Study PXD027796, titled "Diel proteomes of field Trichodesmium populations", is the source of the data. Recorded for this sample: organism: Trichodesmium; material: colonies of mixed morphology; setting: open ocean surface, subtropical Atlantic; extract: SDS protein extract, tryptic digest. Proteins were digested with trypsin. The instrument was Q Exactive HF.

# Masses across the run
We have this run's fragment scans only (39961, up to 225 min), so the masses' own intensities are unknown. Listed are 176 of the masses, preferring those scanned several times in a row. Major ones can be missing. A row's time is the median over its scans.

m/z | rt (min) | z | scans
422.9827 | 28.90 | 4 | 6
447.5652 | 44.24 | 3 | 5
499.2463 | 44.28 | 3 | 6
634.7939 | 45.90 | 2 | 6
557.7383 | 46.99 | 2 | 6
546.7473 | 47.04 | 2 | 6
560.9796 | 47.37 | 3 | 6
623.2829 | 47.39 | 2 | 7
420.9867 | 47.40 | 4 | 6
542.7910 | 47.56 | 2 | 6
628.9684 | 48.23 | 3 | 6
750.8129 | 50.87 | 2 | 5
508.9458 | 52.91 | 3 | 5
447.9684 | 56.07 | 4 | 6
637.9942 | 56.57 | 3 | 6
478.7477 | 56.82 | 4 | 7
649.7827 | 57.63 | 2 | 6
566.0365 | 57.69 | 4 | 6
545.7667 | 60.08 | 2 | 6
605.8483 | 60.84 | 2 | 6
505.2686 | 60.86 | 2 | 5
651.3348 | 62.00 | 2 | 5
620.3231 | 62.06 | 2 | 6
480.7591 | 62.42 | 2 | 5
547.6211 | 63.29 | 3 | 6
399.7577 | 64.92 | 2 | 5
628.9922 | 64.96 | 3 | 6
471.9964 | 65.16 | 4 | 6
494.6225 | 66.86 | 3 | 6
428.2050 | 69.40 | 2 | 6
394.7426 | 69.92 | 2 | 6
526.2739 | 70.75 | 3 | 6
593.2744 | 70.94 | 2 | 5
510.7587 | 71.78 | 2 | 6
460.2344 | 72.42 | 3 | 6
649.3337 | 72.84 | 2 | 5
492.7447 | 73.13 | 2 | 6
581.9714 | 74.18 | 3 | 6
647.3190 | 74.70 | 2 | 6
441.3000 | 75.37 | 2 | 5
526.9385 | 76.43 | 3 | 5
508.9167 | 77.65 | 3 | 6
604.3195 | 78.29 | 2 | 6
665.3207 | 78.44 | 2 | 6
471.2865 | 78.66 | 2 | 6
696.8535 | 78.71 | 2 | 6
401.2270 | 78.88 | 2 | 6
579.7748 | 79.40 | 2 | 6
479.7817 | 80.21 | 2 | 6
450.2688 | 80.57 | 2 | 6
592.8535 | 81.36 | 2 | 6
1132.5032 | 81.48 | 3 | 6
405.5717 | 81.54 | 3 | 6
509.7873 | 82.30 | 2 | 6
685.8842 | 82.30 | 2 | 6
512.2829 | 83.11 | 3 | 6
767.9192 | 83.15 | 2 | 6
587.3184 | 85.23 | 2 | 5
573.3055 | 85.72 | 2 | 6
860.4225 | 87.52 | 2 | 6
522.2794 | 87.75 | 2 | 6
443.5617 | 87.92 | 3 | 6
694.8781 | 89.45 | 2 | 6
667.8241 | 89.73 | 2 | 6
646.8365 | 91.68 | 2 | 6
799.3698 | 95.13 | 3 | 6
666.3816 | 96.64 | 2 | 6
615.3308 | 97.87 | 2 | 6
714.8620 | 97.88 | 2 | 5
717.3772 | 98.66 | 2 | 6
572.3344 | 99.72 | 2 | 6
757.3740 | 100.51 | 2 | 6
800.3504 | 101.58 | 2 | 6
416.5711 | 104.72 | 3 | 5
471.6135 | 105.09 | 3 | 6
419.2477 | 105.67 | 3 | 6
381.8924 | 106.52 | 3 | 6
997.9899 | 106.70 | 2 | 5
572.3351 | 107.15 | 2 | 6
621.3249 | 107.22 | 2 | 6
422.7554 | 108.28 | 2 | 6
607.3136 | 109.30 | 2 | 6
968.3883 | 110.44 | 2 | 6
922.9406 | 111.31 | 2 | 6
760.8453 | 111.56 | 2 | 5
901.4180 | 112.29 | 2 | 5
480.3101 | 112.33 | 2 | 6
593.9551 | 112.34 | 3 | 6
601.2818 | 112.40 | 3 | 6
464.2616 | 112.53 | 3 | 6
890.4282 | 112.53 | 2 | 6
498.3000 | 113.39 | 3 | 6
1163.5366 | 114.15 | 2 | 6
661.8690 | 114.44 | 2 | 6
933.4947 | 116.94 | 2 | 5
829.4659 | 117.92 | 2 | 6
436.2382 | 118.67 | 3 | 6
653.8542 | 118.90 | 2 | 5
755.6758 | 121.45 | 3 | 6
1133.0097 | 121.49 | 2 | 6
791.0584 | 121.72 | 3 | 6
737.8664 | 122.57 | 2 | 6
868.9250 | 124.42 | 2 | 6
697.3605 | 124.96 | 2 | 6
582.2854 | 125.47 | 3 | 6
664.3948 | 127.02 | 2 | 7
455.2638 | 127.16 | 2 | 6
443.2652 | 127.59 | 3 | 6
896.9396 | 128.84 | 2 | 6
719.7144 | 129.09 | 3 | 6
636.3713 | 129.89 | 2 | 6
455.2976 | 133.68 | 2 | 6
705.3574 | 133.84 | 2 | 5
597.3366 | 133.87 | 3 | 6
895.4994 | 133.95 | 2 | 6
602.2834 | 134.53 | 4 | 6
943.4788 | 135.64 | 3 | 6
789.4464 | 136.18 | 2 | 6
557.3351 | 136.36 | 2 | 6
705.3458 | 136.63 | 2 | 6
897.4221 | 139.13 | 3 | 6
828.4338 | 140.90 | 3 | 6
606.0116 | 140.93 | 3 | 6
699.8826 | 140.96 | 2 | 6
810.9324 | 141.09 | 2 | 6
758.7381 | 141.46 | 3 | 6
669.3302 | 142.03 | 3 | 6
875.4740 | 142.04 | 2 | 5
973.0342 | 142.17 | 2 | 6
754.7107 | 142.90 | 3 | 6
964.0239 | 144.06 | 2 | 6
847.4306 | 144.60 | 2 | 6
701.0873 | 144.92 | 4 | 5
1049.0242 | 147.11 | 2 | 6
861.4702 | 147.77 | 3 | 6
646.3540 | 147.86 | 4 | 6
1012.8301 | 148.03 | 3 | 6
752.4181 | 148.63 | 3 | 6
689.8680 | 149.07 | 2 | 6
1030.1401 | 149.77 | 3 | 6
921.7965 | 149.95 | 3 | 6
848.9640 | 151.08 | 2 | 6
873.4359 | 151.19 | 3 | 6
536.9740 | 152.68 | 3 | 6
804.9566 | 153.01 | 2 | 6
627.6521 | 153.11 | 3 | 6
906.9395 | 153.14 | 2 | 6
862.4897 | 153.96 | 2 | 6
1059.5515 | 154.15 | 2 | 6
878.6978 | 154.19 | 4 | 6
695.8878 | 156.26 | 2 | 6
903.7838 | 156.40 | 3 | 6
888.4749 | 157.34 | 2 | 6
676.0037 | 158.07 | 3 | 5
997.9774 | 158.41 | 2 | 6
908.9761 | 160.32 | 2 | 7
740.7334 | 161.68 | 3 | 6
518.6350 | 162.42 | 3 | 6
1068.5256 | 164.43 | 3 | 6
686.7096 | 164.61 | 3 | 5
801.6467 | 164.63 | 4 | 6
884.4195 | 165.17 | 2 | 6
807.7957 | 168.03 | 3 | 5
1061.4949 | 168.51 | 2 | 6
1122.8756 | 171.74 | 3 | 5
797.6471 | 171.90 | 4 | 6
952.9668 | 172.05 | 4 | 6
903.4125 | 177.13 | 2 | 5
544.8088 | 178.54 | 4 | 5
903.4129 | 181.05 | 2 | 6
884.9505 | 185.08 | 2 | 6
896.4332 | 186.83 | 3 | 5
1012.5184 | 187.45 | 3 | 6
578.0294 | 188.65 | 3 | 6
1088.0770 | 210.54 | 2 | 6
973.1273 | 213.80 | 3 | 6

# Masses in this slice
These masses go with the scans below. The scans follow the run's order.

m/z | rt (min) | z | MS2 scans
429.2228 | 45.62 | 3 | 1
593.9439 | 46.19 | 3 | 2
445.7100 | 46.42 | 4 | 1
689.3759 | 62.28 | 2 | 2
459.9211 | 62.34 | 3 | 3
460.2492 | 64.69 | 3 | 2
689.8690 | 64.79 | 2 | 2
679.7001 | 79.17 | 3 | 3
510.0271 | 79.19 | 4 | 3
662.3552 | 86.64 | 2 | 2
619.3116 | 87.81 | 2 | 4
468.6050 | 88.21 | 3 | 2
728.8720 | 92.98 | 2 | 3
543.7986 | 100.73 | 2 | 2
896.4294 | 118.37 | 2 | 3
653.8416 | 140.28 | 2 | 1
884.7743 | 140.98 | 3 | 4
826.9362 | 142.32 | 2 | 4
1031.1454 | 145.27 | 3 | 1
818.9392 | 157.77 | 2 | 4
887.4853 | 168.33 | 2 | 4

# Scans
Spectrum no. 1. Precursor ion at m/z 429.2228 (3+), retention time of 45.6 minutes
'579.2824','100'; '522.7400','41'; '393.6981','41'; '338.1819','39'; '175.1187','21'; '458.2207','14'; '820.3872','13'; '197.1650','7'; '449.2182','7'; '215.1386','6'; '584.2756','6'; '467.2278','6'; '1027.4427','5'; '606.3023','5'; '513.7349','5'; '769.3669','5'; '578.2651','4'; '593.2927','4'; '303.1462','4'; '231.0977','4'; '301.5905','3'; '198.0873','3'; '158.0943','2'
Possible sequences:
  KLEEYREYR, 99%
Peak annotations: 158.0943 y1-NH3, 175.1187 y1, 338.1819 y2, 393.6981 y5²⁺, 449.2182 y3-H2O, 458.2207 y6²⁺, 467.2278 y3, 513.7349 y7-H2O²⁺, 522.7400 y7²⁺, 579.2824 y8²⁺, 606.3023 y4-NH3, 769.3669 y5-NH3, 1027.4427 y7-NH3

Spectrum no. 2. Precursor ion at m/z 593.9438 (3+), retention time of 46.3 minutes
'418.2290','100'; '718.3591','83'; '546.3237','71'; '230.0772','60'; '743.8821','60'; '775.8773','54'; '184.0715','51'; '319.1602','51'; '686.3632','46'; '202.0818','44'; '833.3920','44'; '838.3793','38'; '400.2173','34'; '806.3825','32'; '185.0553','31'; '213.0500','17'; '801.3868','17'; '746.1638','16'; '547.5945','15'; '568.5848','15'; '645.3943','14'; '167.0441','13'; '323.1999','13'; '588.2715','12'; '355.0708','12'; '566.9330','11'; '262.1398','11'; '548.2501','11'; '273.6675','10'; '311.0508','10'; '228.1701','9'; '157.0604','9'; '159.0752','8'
Possible sequences:
  NDDGTRAEM[Oxidation]EVKVGDK, 99%
Peak annotations: 159.0752 internal-GT, 202.0818 a2, 213.0500 b2-NH3, 228.1701 internal-VK, 230.0772 b2, 262.1398 y2, 273.6675 y5²⁺, 319.1602 y3, 323.1999 y6²⁺, 400.2173 y4-H2O, 418.2290 y4, 546.3237 y5, 588.2715 p-NH3³⁺, 645.3943 y6, 686.3632 y13-CH4SO²⁺, 718.3591 y13²⁺, 743.8821 y14-CH4SO²⁺, 775.8773 y14²⁺, 801.3868 y15-CH4SO²⁺, 833.3920 y15²⁺

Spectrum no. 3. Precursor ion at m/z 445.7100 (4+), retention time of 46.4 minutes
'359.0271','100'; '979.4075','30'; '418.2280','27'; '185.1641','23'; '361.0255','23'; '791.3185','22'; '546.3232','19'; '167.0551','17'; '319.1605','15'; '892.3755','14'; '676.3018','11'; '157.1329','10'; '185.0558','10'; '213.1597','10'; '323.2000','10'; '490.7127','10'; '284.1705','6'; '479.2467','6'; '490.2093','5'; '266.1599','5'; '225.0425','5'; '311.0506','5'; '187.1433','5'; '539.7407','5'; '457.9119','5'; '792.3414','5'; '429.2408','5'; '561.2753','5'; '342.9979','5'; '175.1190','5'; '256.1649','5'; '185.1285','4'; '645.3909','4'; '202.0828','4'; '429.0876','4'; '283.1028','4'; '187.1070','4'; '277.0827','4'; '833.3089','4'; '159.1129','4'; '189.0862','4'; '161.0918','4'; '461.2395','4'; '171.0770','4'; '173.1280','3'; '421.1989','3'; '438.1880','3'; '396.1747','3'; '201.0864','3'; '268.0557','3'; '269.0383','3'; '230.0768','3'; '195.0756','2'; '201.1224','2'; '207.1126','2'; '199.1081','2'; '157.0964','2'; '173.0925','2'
The same neutral mass as scan 2, at another charge and at about the same time. Shared peaks include scan 2's b2, y3, y4, y5, y6 and y6²⁺.
Possible sequences:
  NDDGTRAEM[Oxidation]EVKVGDK, 99%
Peak annotations: 202.0828 a2, 230.0768 b2, 319.1605 y3, 323.2000 y6²⁺, 418.2280 y4, 429.2408 y8-CH4SO²⁺, 461.2395 y8²⁺, 479.2467 y13³⁺, 546.3232 y5, 561.2753 y10²⁺, 645.3909 y6

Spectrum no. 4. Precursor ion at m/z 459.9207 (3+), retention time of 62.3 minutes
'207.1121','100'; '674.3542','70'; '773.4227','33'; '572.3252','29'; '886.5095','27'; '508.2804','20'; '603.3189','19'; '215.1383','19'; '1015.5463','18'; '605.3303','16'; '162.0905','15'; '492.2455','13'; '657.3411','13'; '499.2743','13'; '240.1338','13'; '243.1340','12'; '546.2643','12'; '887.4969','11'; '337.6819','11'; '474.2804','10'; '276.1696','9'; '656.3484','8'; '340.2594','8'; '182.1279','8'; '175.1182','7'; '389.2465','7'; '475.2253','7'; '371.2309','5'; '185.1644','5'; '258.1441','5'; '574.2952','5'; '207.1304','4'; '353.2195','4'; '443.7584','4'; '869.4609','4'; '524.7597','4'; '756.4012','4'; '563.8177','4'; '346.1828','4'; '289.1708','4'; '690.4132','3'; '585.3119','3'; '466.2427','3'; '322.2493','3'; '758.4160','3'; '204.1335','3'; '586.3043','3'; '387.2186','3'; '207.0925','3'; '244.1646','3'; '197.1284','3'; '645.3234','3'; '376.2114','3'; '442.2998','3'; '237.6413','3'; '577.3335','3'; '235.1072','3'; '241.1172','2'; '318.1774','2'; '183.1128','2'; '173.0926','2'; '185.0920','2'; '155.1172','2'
Possible sequences:
  SFKELVAERNGK, 99%
Peak annotations: 204.1335 y2, 207.1121 a2, 215.1383 internal-EL-CO, 235.1072 b2, 237.6413 y4²⁺, 240.1338 internal-KE-H2O, 243.1340 internal-EL, 258.1441 internal-KE, 276.1696 internal-FK, 318.1774 y3, 337.6819 y6²⁺, 353.2195 internal-KEL-H2O, 371.2309 internal-KEL, 387.2186 y7²⁺, 443.7584 y8²⁺, 474.2804 y4, 475.2253 b4-NH3, 492.2455 b4, 499.2743 y9-H2O²⁺, 508.2804 y9²⁺, 563.8177 y10-NH3²⁺, 572.3252 y10²⁺, 577.3335 a5, 585.3119 y5-H2O, 603.3189 y5, 605.3303 b5, 656.3484 y6-H2O, 657.3411 y6-NH3, 674.3542 y6, 756.4012 y7-NH3, 758.4160 b7-NH3, 773.4227 y7, 886.5095 y8, 1015.5463 y9

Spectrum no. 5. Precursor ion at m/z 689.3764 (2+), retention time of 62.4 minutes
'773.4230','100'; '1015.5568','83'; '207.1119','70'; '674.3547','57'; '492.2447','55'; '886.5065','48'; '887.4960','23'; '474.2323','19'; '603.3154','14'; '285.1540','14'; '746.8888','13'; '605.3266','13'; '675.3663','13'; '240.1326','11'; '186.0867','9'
The same neutral mass as scan 4, at another charge and at about the same time. Recurring here: that scan's b4, b5, y5, y6, y7, y8 and y9.
Possible sequences:
  SFKELVAERNGK, 90%
Peak annotations: 207.1119 a2, 474.2323 b4-H2O, 492.2447 b4, 603.3154 y5, 605.3266 b5, 674.3547 y6, 773.4230 y7, 886.5065 y8, 1015.5568 y9

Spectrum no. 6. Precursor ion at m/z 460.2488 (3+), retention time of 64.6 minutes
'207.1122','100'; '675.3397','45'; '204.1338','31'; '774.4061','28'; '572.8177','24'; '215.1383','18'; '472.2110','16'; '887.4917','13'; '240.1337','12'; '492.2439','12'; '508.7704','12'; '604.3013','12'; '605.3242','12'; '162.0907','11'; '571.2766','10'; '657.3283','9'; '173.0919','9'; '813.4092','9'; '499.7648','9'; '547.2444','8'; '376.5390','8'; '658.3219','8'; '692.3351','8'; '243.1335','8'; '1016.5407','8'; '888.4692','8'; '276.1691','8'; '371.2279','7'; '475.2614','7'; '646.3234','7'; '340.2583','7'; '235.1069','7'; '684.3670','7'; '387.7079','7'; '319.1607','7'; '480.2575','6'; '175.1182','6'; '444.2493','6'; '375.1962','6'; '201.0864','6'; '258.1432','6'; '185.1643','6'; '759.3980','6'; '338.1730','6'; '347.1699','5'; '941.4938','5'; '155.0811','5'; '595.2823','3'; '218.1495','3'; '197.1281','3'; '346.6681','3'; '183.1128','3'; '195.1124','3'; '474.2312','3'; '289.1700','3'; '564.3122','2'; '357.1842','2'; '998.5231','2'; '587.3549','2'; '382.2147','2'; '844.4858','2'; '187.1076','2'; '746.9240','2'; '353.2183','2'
Compared with scan 4, this peptide measures about 0.98 Da heavier. Recurring here: scan 4's b2, b4, b5 and y2. Shifted by that mass, divided by the ion's charge: scan 4's y3 to 319.1607, y4 to 475.2614, y5 to 604.3013, y6 to 675.3397, y6²⁺ to 338.1730.
Possible sequences:
  SFKELVAERN[Deamidated]GK, 99%
Peak annotations: 173.0919 internal-AE-CO, 187.1076 y2-NH3, 201.0864 internal-AE, 204.1338 y2, 207.1122 a2, 215.1383 internal-EL-CO, 235.1069 b2, 240.1337 internal-KE-H2O, 243.1335 internal-EL, 258.1432 internal-KE, 276.1691 internal-FK, 319.1607 y3, 338.1730 y6²⁺, 353.2183 internal-KEL-H2O, 357.1842 internal-AER, 371.2279 internal-KEL, 382.2147 y10³⁺, 387.7079 y7²⁺, 444.2493 y8²⁺, 472.2110 internal-AERN[Deamidated], 474.2312 b4-H2O, 475.2614 y4, 492.2439 b4, 499.7648 y9-H2O²⁺, 508.7704 y9²⁺, 572.8177 y10²⁺, 604.3013 y5, 605.3242 b5, 657.3283 y6-H2O, 675.3397 y6, 774.4061 y7, 887.4917 y8, 998.5231 y9-H2O, 1016.5407 y9

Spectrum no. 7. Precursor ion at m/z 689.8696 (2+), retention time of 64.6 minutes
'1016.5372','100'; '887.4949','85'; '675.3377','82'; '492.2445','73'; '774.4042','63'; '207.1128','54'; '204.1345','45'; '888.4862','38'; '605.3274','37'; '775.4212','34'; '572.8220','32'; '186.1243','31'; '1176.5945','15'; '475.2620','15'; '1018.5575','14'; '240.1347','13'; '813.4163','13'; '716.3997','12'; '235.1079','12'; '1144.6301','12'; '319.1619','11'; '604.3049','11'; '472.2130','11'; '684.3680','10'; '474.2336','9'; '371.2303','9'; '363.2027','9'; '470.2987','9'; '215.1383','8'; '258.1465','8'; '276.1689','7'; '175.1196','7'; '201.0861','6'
The same neutral mass as scan 6, at another charge and at about the same time. The peaks in common include that scan's y3, y4, y5, y6, y7, y8, y9 and y10²⁺.
Possible sequences:
  SFKELVAERN[Deamidated]GK, 99%
Peak annotations: 186.1243 y2-H2O, 201.0861 internal-AE, 204.1345 y2, 207.1128 a2, 235.1079 b2, 240.1347 internal-KE-H2O, 258.1465 internal-KE, 276.1689 internal-FK, 319.1619 y3, 363.2027 b3, 371.2303 internal-KEL, 470.2987 internal-KELV, 472.2130 internal-AERN[Deamidated], 474.2336 b4-H2O, 475.2620 y4, 492.2445 b4, 572.8220 y10²⁺, 604.3049 y5, 605.3274 b5, 675.3377 y6, 774.4042 y7, 887.4949 y8, 1016.5372 y9, 1144.6301 y10

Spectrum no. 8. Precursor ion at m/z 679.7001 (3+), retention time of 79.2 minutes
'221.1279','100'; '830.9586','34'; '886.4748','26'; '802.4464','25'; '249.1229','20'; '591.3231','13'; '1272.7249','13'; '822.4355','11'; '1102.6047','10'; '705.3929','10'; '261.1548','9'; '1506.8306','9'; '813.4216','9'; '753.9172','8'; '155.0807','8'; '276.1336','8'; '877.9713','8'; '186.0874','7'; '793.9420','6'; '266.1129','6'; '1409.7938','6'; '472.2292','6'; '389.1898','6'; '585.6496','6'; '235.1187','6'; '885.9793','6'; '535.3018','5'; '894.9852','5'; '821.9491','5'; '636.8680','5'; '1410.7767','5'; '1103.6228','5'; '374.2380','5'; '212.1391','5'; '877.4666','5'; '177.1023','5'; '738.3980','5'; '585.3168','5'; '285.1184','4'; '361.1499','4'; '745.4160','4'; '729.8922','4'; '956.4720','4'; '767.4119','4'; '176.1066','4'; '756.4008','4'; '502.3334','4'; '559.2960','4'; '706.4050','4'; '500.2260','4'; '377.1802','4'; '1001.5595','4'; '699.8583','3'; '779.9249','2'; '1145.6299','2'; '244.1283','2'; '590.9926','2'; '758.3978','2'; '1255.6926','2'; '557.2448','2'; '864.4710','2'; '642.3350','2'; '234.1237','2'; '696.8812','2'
Possible sequences:
  TFQGPPHGITVERDKLNK, 99%
Peak annotations: 155.0807 internal-GP, 186.0874 internal-QG, 221.1279 a2, 235.1187 internal-PH, 244.1283 y2-NH3, 249.1229 b2, 261.1548 y2, 276.1336 internal-FQ, 374.2380 y3, 377.1802 b3, 389.1898 internal-GPPH, 502.3334 y4, 559.2960 b11-H2O²⁺, 636.8680 y11²⁺, 696.8812 y12-NH3²⁺, 705.3929 y12²⁺, 745.4160 y13-NH3²⁺, 753.9172 y13²⁺, 793.9420 y14-NH3²⁺, 802.4464 y14²⁺, 821.9491 y15-H2O²⁺, 822.4355 y15-NH3²⁺, 830.9586 y15²⁺, 885.9793 y16-H2O²⁺, 886.4748 y16-NH3²⁺, 894.9852 y16²⁺, 1001.5595 y8, 1102.6047 y9, 1255.6926 y11-NH3, 1272.7249 y11, 1409.7938 y12, 1506.8306 y13

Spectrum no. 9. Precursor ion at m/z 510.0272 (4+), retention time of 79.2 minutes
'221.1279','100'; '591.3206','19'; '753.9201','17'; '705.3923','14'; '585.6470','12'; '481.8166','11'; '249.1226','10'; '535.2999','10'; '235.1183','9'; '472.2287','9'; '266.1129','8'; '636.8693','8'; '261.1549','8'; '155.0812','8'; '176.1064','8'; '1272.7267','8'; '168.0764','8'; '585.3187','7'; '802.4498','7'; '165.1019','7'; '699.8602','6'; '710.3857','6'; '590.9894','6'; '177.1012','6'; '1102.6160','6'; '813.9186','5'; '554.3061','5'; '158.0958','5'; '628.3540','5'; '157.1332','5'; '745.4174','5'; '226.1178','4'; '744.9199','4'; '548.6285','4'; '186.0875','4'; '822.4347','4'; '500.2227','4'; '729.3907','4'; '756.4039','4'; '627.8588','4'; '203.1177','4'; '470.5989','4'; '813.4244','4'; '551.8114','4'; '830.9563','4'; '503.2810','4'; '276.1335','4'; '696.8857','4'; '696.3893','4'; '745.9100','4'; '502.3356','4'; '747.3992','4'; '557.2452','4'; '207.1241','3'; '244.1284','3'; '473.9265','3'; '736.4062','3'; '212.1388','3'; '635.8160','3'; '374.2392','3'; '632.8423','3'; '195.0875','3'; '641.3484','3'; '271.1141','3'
The same neutral mass as scan 8, in a different charge state and at about the same time. The peaks in common include scan 8's y4, y9, y11, y11²⁺, y12²⁺, y13²⁺, y14²⁺ and y15²⁺.
Possible sequences:
  TFQGPPHGITVERDKLNK, 99%
Peak annotations: 155.0812 internal-GP, 186.0875 internal-QG, 195.0875 internal-HG, 207.1241 internal-PH-CO, 221.1279 a2, 235.1183 internal-PH, 244.1284 y2-NH3, 249.1226 b2, 261.1549 y2, 276.1335 internal-FQ, 374.2392 y3, 470.5989 y12³⁺, 502.3356 y4, 535.2999 y14³⁺, 551.8114 y9²⁺, 554.3061 y15³⁺, 627.8588 y11-H2O²⁺, 628.3540 y11-NH3²⁺, 636.8693 y11²⁺, 696.3893 y12-H2O²⁺, 696.8857 y12-NH3²⁺, 705.3923 y12²⁺, 744.9199 y13-H2O²⁺, 745.4174 y13-H2O²⁺+i, 753.9201 y13²⁺, 802.4498 y14²⁺, 822.4347 y15-NH3²⁺, 830.9563 y15²⁺, 1102.6160 y9, 1272.7267 y11

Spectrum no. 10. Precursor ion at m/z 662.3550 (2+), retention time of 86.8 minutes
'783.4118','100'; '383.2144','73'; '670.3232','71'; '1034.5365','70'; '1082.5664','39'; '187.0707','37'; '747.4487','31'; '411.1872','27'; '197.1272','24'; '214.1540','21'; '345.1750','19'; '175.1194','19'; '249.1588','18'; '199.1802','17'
Possible sequences:
  QLGEILATDHAR, 90%
Peak annotations: 175.1194 y1, 187.0707 internal-GE, 214.1540 a2, 383.2144 y3, 411.1872 b4-NH3, 670.3232 y6, 783.4118 y7, 1082.5664 y10

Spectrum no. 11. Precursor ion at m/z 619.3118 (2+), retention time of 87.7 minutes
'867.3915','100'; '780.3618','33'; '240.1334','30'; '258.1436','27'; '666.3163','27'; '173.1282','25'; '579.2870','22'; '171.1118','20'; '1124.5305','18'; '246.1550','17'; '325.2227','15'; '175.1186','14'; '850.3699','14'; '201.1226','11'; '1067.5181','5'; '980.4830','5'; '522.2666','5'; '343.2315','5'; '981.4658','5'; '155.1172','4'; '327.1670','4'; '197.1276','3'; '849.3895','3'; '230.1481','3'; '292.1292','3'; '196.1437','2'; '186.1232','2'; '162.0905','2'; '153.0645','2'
Possible sequences:
  IGSNSIYEGAAR, 90%
Peak annotations: 171.1118 b2, 175.1186 y1, 230.1481 a3, 240.1334 b3-H2O, 246.1550 y2, 258.1436 b3, 666.3163 y6, 980.4830 y9, 1067.5181 y10, 1124.5305 y11

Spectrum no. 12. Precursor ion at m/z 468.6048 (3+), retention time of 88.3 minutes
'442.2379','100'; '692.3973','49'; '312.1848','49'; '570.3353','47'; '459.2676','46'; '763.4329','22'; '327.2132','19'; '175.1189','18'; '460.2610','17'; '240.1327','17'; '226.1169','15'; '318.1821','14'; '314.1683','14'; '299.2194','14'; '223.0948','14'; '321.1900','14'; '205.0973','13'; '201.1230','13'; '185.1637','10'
Possible sequences:
  RGIDKAAGFLVEK, 90%
Peak annotations: 205.0973 internal-GF, 299.2194 a3, 312.1848 b6-H2O²⁺, 318.1821 internal-GFL, 321.1900 b6²⁺, 327.2132 b3, 442.2379 b4, 570.3353 b5, 692.3973 y6, 763.4329 y7

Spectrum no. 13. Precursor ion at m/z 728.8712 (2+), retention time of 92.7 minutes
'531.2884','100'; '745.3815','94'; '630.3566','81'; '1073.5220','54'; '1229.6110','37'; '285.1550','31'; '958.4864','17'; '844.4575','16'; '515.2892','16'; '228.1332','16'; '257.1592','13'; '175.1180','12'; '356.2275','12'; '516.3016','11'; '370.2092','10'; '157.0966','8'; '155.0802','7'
Possible sequences:
  AGVGVDNVDVP[Oxidation]AATR, 70%
Peak annotations: 157.0966 internal-GV, 175.1180 y1, 228.1332 b3, 257.1592 a4, 285.1550 b4, 531.2884 y5, 630.3566 y6, 745.3815 y7, 844.4575 y8, 958.4864 y9, 1073.5220 y10, 1229.6110 y12

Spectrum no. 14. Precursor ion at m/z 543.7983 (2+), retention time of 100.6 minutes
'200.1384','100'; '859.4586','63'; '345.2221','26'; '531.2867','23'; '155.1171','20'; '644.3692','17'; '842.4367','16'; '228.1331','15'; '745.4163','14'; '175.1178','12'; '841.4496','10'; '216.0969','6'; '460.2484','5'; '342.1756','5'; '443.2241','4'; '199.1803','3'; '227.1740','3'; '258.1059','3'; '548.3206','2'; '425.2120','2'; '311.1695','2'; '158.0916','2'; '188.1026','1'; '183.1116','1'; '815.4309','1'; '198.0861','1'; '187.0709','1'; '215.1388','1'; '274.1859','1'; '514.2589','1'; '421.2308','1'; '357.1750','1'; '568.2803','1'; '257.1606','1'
Possible sequences:
  [Carbamidomethyl]-GINTLADAVR, 70%
Peak annotations: 158.0916 y1-NH3, 175.1178 y1, 187.0709 internal-AD, 188.1026 internal-NT-CO, 198.0861 internal-NT-H2O, 200.1384 a2, 215.1388 internal-TL, 216.0969 internal-NT, 228.1331 b2, 257.1606 y2-NH3, 258.1059 internal-ADA, 274.1859 y2, 342.1756 b3, 345.2221 y3, 357.1750 internal-ADAV, 421.2308 y8-H2O²⁺, 425.2120 b4-H2O, 443.2241 b4, 460.2484 y4, 514.2589 y5-NH3, 531.2867 y5, 644.3692 y6, 745.4163 y7, 841.4496 y8-H2O, 842.4367 y8-NH3, 859.4586 y8

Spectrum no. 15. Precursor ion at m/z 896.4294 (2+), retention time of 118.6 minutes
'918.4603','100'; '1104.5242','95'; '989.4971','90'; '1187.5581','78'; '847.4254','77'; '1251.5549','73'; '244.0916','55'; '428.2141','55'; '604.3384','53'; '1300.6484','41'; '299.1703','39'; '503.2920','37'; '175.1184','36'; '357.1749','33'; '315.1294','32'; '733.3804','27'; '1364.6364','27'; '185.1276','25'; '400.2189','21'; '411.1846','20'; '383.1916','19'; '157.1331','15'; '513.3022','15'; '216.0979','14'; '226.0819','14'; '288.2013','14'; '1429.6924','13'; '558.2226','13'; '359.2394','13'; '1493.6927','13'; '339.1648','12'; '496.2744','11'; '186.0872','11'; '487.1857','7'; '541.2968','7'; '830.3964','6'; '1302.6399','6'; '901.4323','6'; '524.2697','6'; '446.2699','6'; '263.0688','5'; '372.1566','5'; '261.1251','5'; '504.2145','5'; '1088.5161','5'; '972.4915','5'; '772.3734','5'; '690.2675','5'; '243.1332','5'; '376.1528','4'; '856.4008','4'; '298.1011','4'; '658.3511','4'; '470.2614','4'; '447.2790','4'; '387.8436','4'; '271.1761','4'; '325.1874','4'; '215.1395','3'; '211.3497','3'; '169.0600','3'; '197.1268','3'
Possible sequences:
  LANELM[Oxidation]DAANETGSAIR, 99%
Peak annotations: 157.1331 a2, 175.1184 y1, 185.1276 b2, 186.0872 internal-AN, 215.1395 internal-EL-CO, 216.0979 internal-GSA, 226.0819 internal-NE-H2O, 243.1332 internal-EL, 244.0916 internal-NE, 261.1251 internal-LM[Oxidation], 263.0688 internal-M[Oxidation]D, 271.1761 a3, 288.2013 y2, 299.1703 b3, 315.1294 internal-ANE, 339.1648 internal-NEL-H2O, 357.1749 internal-NEL, 359.2394 y3, 376.1528 internal-LM[Oxidation]D, 400.2189 a4, 411.1846 b4-NH3, 428.2141 b4, 446.2699 y4, 503.2920 y5, 513.3022 a5, 524.2697 b5-NH3, 541.2968 b5, 604.3384 y6, 733.3804 y7, 830.3964 y8-NH3, 847.4254 y8, 901.4323 y9-NH3, 918.4603 y9, 989.4971 y10, 1104.5242 y11, 1187.5581 y12-CH4SO, 1251.5549 y12, 1300.6484 y13-CH4SO, 1364.6364 y13, 1429.6924 y14-CH4SO, 1493.6927 y14

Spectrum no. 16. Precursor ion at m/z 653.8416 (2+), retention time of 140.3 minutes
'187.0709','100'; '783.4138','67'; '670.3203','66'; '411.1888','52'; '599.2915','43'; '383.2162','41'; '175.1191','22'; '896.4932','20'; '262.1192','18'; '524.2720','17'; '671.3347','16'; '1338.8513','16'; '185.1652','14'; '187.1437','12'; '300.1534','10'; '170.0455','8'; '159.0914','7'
Compared with scan 10, the neutral mass is about 17.03 Da lighter. Recurring here: that scan's y1, y3 and y7.
Possible sequences:
  [Gln->pyro-Glu]-QLGEILATDHAR, 99%
Peak annotations: 175.1191 y1, 187.0709 internal-GE, 300.1534 internal-LGE, 383.2162 y3, 411.1888 b4, 524.2720 b5, 599.2915 y5, 783.4138 y7, 896.4932 y8

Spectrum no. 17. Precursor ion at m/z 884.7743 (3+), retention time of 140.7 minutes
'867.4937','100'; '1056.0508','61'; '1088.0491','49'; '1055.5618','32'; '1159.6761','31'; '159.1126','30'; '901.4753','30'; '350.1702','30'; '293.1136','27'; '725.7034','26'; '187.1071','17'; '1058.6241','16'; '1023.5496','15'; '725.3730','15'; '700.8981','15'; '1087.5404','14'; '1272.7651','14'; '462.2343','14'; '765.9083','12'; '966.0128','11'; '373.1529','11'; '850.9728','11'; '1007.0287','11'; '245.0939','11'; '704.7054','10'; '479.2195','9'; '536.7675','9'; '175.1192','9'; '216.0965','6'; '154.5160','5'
Possible sequences:
  SVYEPM[Oxidation]QTGITAIDSM[Oxidation]IPIGRGQR, 25%
  SVYEP[Oxidation]MQTGITAIDSM[Oxidation]IPIGRGQR, 5%
Positional isomers that this scan does not fully resolve.
Peak annotations, assuming the first: 159.1126 a2, 175.1192 y1, 187.1071 b2, 350.1702 b3, 373.1529 internal-PM[Oxidation]Q, 479.2195 b4, 765.9083 y14²⁺, 850.9728 y16²⁺, 901.4753 y17²⁺, 1055.5618 y20-CH4SO²⁺, 1087.5404 y20²⁺

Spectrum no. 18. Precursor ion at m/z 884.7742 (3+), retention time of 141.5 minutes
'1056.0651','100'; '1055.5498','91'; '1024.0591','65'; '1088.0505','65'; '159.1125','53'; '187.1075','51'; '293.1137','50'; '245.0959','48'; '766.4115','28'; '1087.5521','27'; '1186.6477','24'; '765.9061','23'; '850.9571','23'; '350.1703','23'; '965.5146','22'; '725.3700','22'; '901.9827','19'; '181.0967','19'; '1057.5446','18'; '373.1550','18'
Possible sequences:
  SVYEPM[Oxidation]QTGITAIDSM[Oxidation]IPIGRGQR, 30%
  SVYEPM[Oxidation]QTGITAIDSMIP[Oxidation]IGRGQR, 5%
Positional isomers that this scan does not fully resolve.
Peak annotations, assuming the first: 159.1125 a2, 187.1075 b2, 350.1703 b3, 373.1550 internal-PM[Oxidation]Q, 765.9061 y14²⁺, 766.4115 y14²⁺+i, 850.9571 y16²⁺, 965.5146 y18²⁺, 1055.5498 y20-CH4SO²⁺, 1087.5521 y20²⁺, 1088.0505 y20²⁺+i

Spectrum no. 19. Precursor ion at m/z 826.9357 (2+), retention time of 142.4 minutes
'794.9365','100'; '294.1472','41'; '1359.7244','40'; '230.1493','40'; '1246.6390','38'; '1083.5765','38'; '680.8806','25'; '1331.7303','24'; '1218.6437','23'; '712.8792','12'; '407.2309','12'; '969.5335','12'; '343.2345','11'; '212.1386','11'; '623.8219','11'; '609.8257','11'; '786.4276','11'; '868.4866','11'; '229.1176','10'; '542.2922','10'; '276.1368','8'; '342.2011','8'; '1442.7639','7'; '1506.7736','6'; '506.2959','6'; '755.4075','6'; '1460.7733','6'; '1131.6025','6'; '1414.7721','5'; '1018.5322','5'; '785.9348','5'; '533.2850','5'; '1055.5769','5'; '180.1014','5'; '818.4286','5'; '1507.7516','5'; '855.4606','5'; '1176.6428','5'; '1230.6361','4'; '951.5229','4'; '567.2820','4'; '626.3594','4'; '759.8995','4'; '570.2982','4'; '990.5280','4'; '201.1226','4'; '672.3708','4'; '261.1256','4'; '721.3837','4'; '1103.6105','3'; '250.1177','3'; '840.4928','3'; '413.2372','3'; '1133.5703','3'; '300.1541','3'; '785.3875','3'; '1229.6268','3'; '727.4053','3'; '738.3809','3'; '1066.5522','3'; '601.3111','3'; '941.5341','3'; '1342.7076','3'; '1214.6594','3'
Possible sequences:
  LDLAGRELTNYLM[Oxidation]K, 99%
Peak annotations: 201.1226 a2, 229.1176 b2, 230.1493 y2-CH4SO, 261.1256 internal-LM[Oxidation], 276.1368 y2-H2O, 294.1472 y2, 300.1541 internal-DLA, 342.2011 b3, 343.2345 y3-CH4SO, 407.2309 y3, 413.2372 b4, 506.2959 y4-CH4SO, 533.2850 b10-H2O²⁺, 542.2922 b10²⁺, 570.2982 y4, 623.8219 b11²⁺, 626.3594 b6, 680.8806 y12-CH4SO²⁺, 712.8792 y12²⁺, 721.3837 y6-CH4SO, 727.4053 a7, 738.3809 b7-NH3, 755.4075 b7, 785.3875 y6, 794.9365 p-CH4SO²⁺, 818.4286 p-NH3²⁺, 840.4928 a8, 868.4866 b8, 941.5341 a9, 951.5229 b9-H2O, 969.5335 b9, 1055.5769 a10, 1066.5522 b10-NH3, 1083.5765 b10, 1218.6437 a11, 1246.6390 b11, 1331.7303 a12, 1342.7076 b12-NH3, 1359.7244 b12, 1442.7639 b13-CH4SO

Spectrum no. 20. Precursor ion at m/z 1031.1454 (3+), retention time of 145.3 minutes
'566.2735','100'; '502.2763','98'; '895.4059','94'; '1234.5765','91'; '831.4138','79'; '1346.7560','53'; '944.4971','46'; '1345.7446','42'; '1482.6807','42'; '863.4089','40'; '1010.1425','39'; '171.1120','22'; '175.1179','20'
Possible sequences:
  AVYEC[Carbamidomethyl]LRGGLDFTKDDENINSQPFM[Oxidation]R, 90%
Peak annotations: 171.1120 b2, 175.1179 y1, 502.2763 y4-CH4SO, 566.2735 y4, 863.4089 b15²⁺, 895.4059 y7, 1234.5765 b11, 1482.6807 b13

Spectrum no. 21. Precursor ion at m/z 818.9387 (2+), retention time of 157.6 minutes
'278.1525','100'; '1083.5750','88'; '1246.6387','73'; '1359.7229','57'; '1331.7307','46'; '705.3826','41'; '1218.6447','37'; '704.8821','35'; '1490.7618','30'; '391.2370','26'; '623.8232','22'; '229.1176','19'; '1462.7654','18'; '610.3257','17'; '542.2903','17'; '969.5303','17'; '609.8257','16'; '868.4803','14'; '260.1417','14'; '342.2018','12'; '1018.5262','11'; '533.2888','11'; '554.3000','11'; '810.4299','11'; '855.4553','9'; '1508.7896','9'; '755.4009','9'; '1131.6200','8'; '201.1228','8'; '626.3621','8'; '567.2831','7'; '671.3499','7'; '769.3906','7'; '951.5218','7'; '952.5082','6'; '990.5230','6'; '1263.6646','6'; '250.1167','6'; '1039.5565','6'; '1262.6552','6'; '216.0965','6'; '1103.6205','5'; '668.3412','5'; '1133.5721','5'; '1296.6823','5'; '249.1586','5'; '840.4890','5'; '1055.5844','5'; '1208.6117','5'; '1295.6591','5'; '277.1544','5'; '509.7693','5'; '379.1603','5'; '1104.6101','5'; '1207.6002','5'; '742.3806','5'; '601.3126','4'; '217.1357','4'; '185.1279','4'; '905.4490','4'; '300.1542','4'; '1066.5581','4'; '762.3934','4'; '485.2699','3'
Compared with scan 19, the neutral mass is about 15.99 Da lighter. Shared peaks include that scan's b7, b8, b9, b10, b10²⁺, b11, b11²⁺ and b12. Shifted by that mass, divided by the ion's charge: scan 19's y2 to 278.1525, y3 to 391.2370, y4 to 554.3000, y6 to 769.3906, y12²⁺ to 704.8821.
Possible sequences:
  LDLAGRELTNYLMK, 99%
Peak annotations: 185.1279 internal-LA, 201.1228 a2, 216.0965 internal-TN, 229.1176 b2, 249.1586 internal-YL-CO, 260.1417 y2-H2O, 277.1544 internal-YL, 278.1525 y2, 300.1542 internal-DLA, 342.2018 b3, 379.1603 internal-TNY, 391.2370 y3, 485.2699 b9²⁺, 533.2888 b10-H2O²⁺, 542.2903 b10²⁺, 554.3000 y4, 623.8232 b11²⁺, 626.3621 b6, 668.3412 y5, 704.8821 y12²⁺, 705.3826 y12²⁺+i, 755.4009 b7, 762.3934 y13²⁺, 769.3906 y6, 810.4299 p-NH3²⁺, 840.4890 a8, 868.4803 b8, 951.5218 b9-H2O, 952.5082 b9-NH3, 969.5303 b9, 1055.5844 a10, 1066.5581 b10-NH3, 1083.5750 b10, 1207.6002 y10-NH3, 1208.6117 y10-NH3+i, 1218.6447 a11, 1246.6387 b11, 1331.7307 a12, 1359.7229 b12, 1462.7654 a13, 1490.7618 b13

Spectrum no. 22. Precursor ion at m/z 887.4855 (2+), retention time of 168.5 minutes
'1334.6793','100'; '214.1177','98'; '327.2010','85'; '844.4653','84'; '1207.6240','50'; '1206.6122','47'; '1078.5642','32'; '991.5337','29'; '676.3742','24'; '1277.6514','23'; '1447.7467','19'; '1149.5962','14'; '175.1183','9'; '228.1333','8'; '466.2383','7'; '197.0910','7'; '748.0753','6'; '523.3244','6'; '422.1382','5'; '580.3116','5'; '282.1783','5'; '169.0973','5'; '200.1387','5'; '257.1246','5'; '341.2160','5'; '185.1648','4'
Possible sequences:
  VNLIGAGASFPAPLYQR, 99%
Peak annotations: 169.0973 internal-PA, 175.1183 y1, 197.0910 b2-NH3, 200.1387 internal-NL-CO, 214.1177 b2, 228.1333 internal-NL, 257.1246 internal-GAGA, 282.1783 internal-APL, 327.2010 b3, 341.2160 internal-NLI, 466.2383 y3, 676.3742 y5, 844.4653 y7, 991.5337 y8, 1078.5642 y9, 1149.5962 y10, 1206.6122 y11, 1207.6240 y11+i, 1277.6514 y12, 1334.6793 y13, 1447.7467 y14

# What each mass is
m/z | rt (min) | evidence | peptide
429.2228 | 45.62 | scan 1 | KLEEYREYR
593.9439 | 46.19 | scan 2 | NDDGTRAEM[Oxidation]EVKVGDK
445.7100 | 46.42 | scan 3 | NDDGTRAEM[Oxidation]EVKVGDK
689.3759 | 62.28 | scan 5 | SFKELVAERNGK
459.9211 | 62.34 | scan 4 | SFKELVAERNGK
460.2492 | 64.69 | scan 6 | SFKELVAERN[Deamidated]GK
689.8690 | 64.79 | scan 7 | SFKELVAERN[Deamidated]GK
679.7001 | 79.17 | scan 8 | TFQGPPHGITVERDKLNK
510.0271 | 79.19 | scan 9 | TFQGPPHGITVERDKLNK
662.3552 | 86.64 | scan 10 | QLGEILATDHAR
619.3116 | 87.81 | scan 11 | IGSNSIYEGAAR
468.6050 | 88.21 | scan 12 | RGIDKAAGFLVEK
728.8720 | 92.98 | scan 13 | AGVGVDNVDVP[Oxidation]AATR (uncertain)
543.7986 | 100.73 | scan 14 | [Carbamidomethyl]-GINTLADAVR (uncertain)
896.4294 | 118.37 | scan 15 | LANELM[Oxidation]DAANETGSAIR
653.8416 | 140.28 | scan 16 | [Gln->pyro-Glu]-QLGEILATDHAR
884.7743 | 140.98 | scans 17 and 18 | SVYEPM[Oxidation]QTGITAIDSM[Oxidation]IPIGRGQR (only a guess)
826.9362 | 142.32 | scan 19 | LDLAGRELTNYLM[Oxidation]K
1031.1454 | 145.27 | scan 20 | AVYEC[Carbamidomethyl]LRGGLDFTKDDENINSQPFM[Oxidation]R
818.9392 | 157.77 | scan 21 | LDLAGRELTNYLMK
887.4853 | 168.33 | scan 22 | VNLIGAGASFPAPLYQR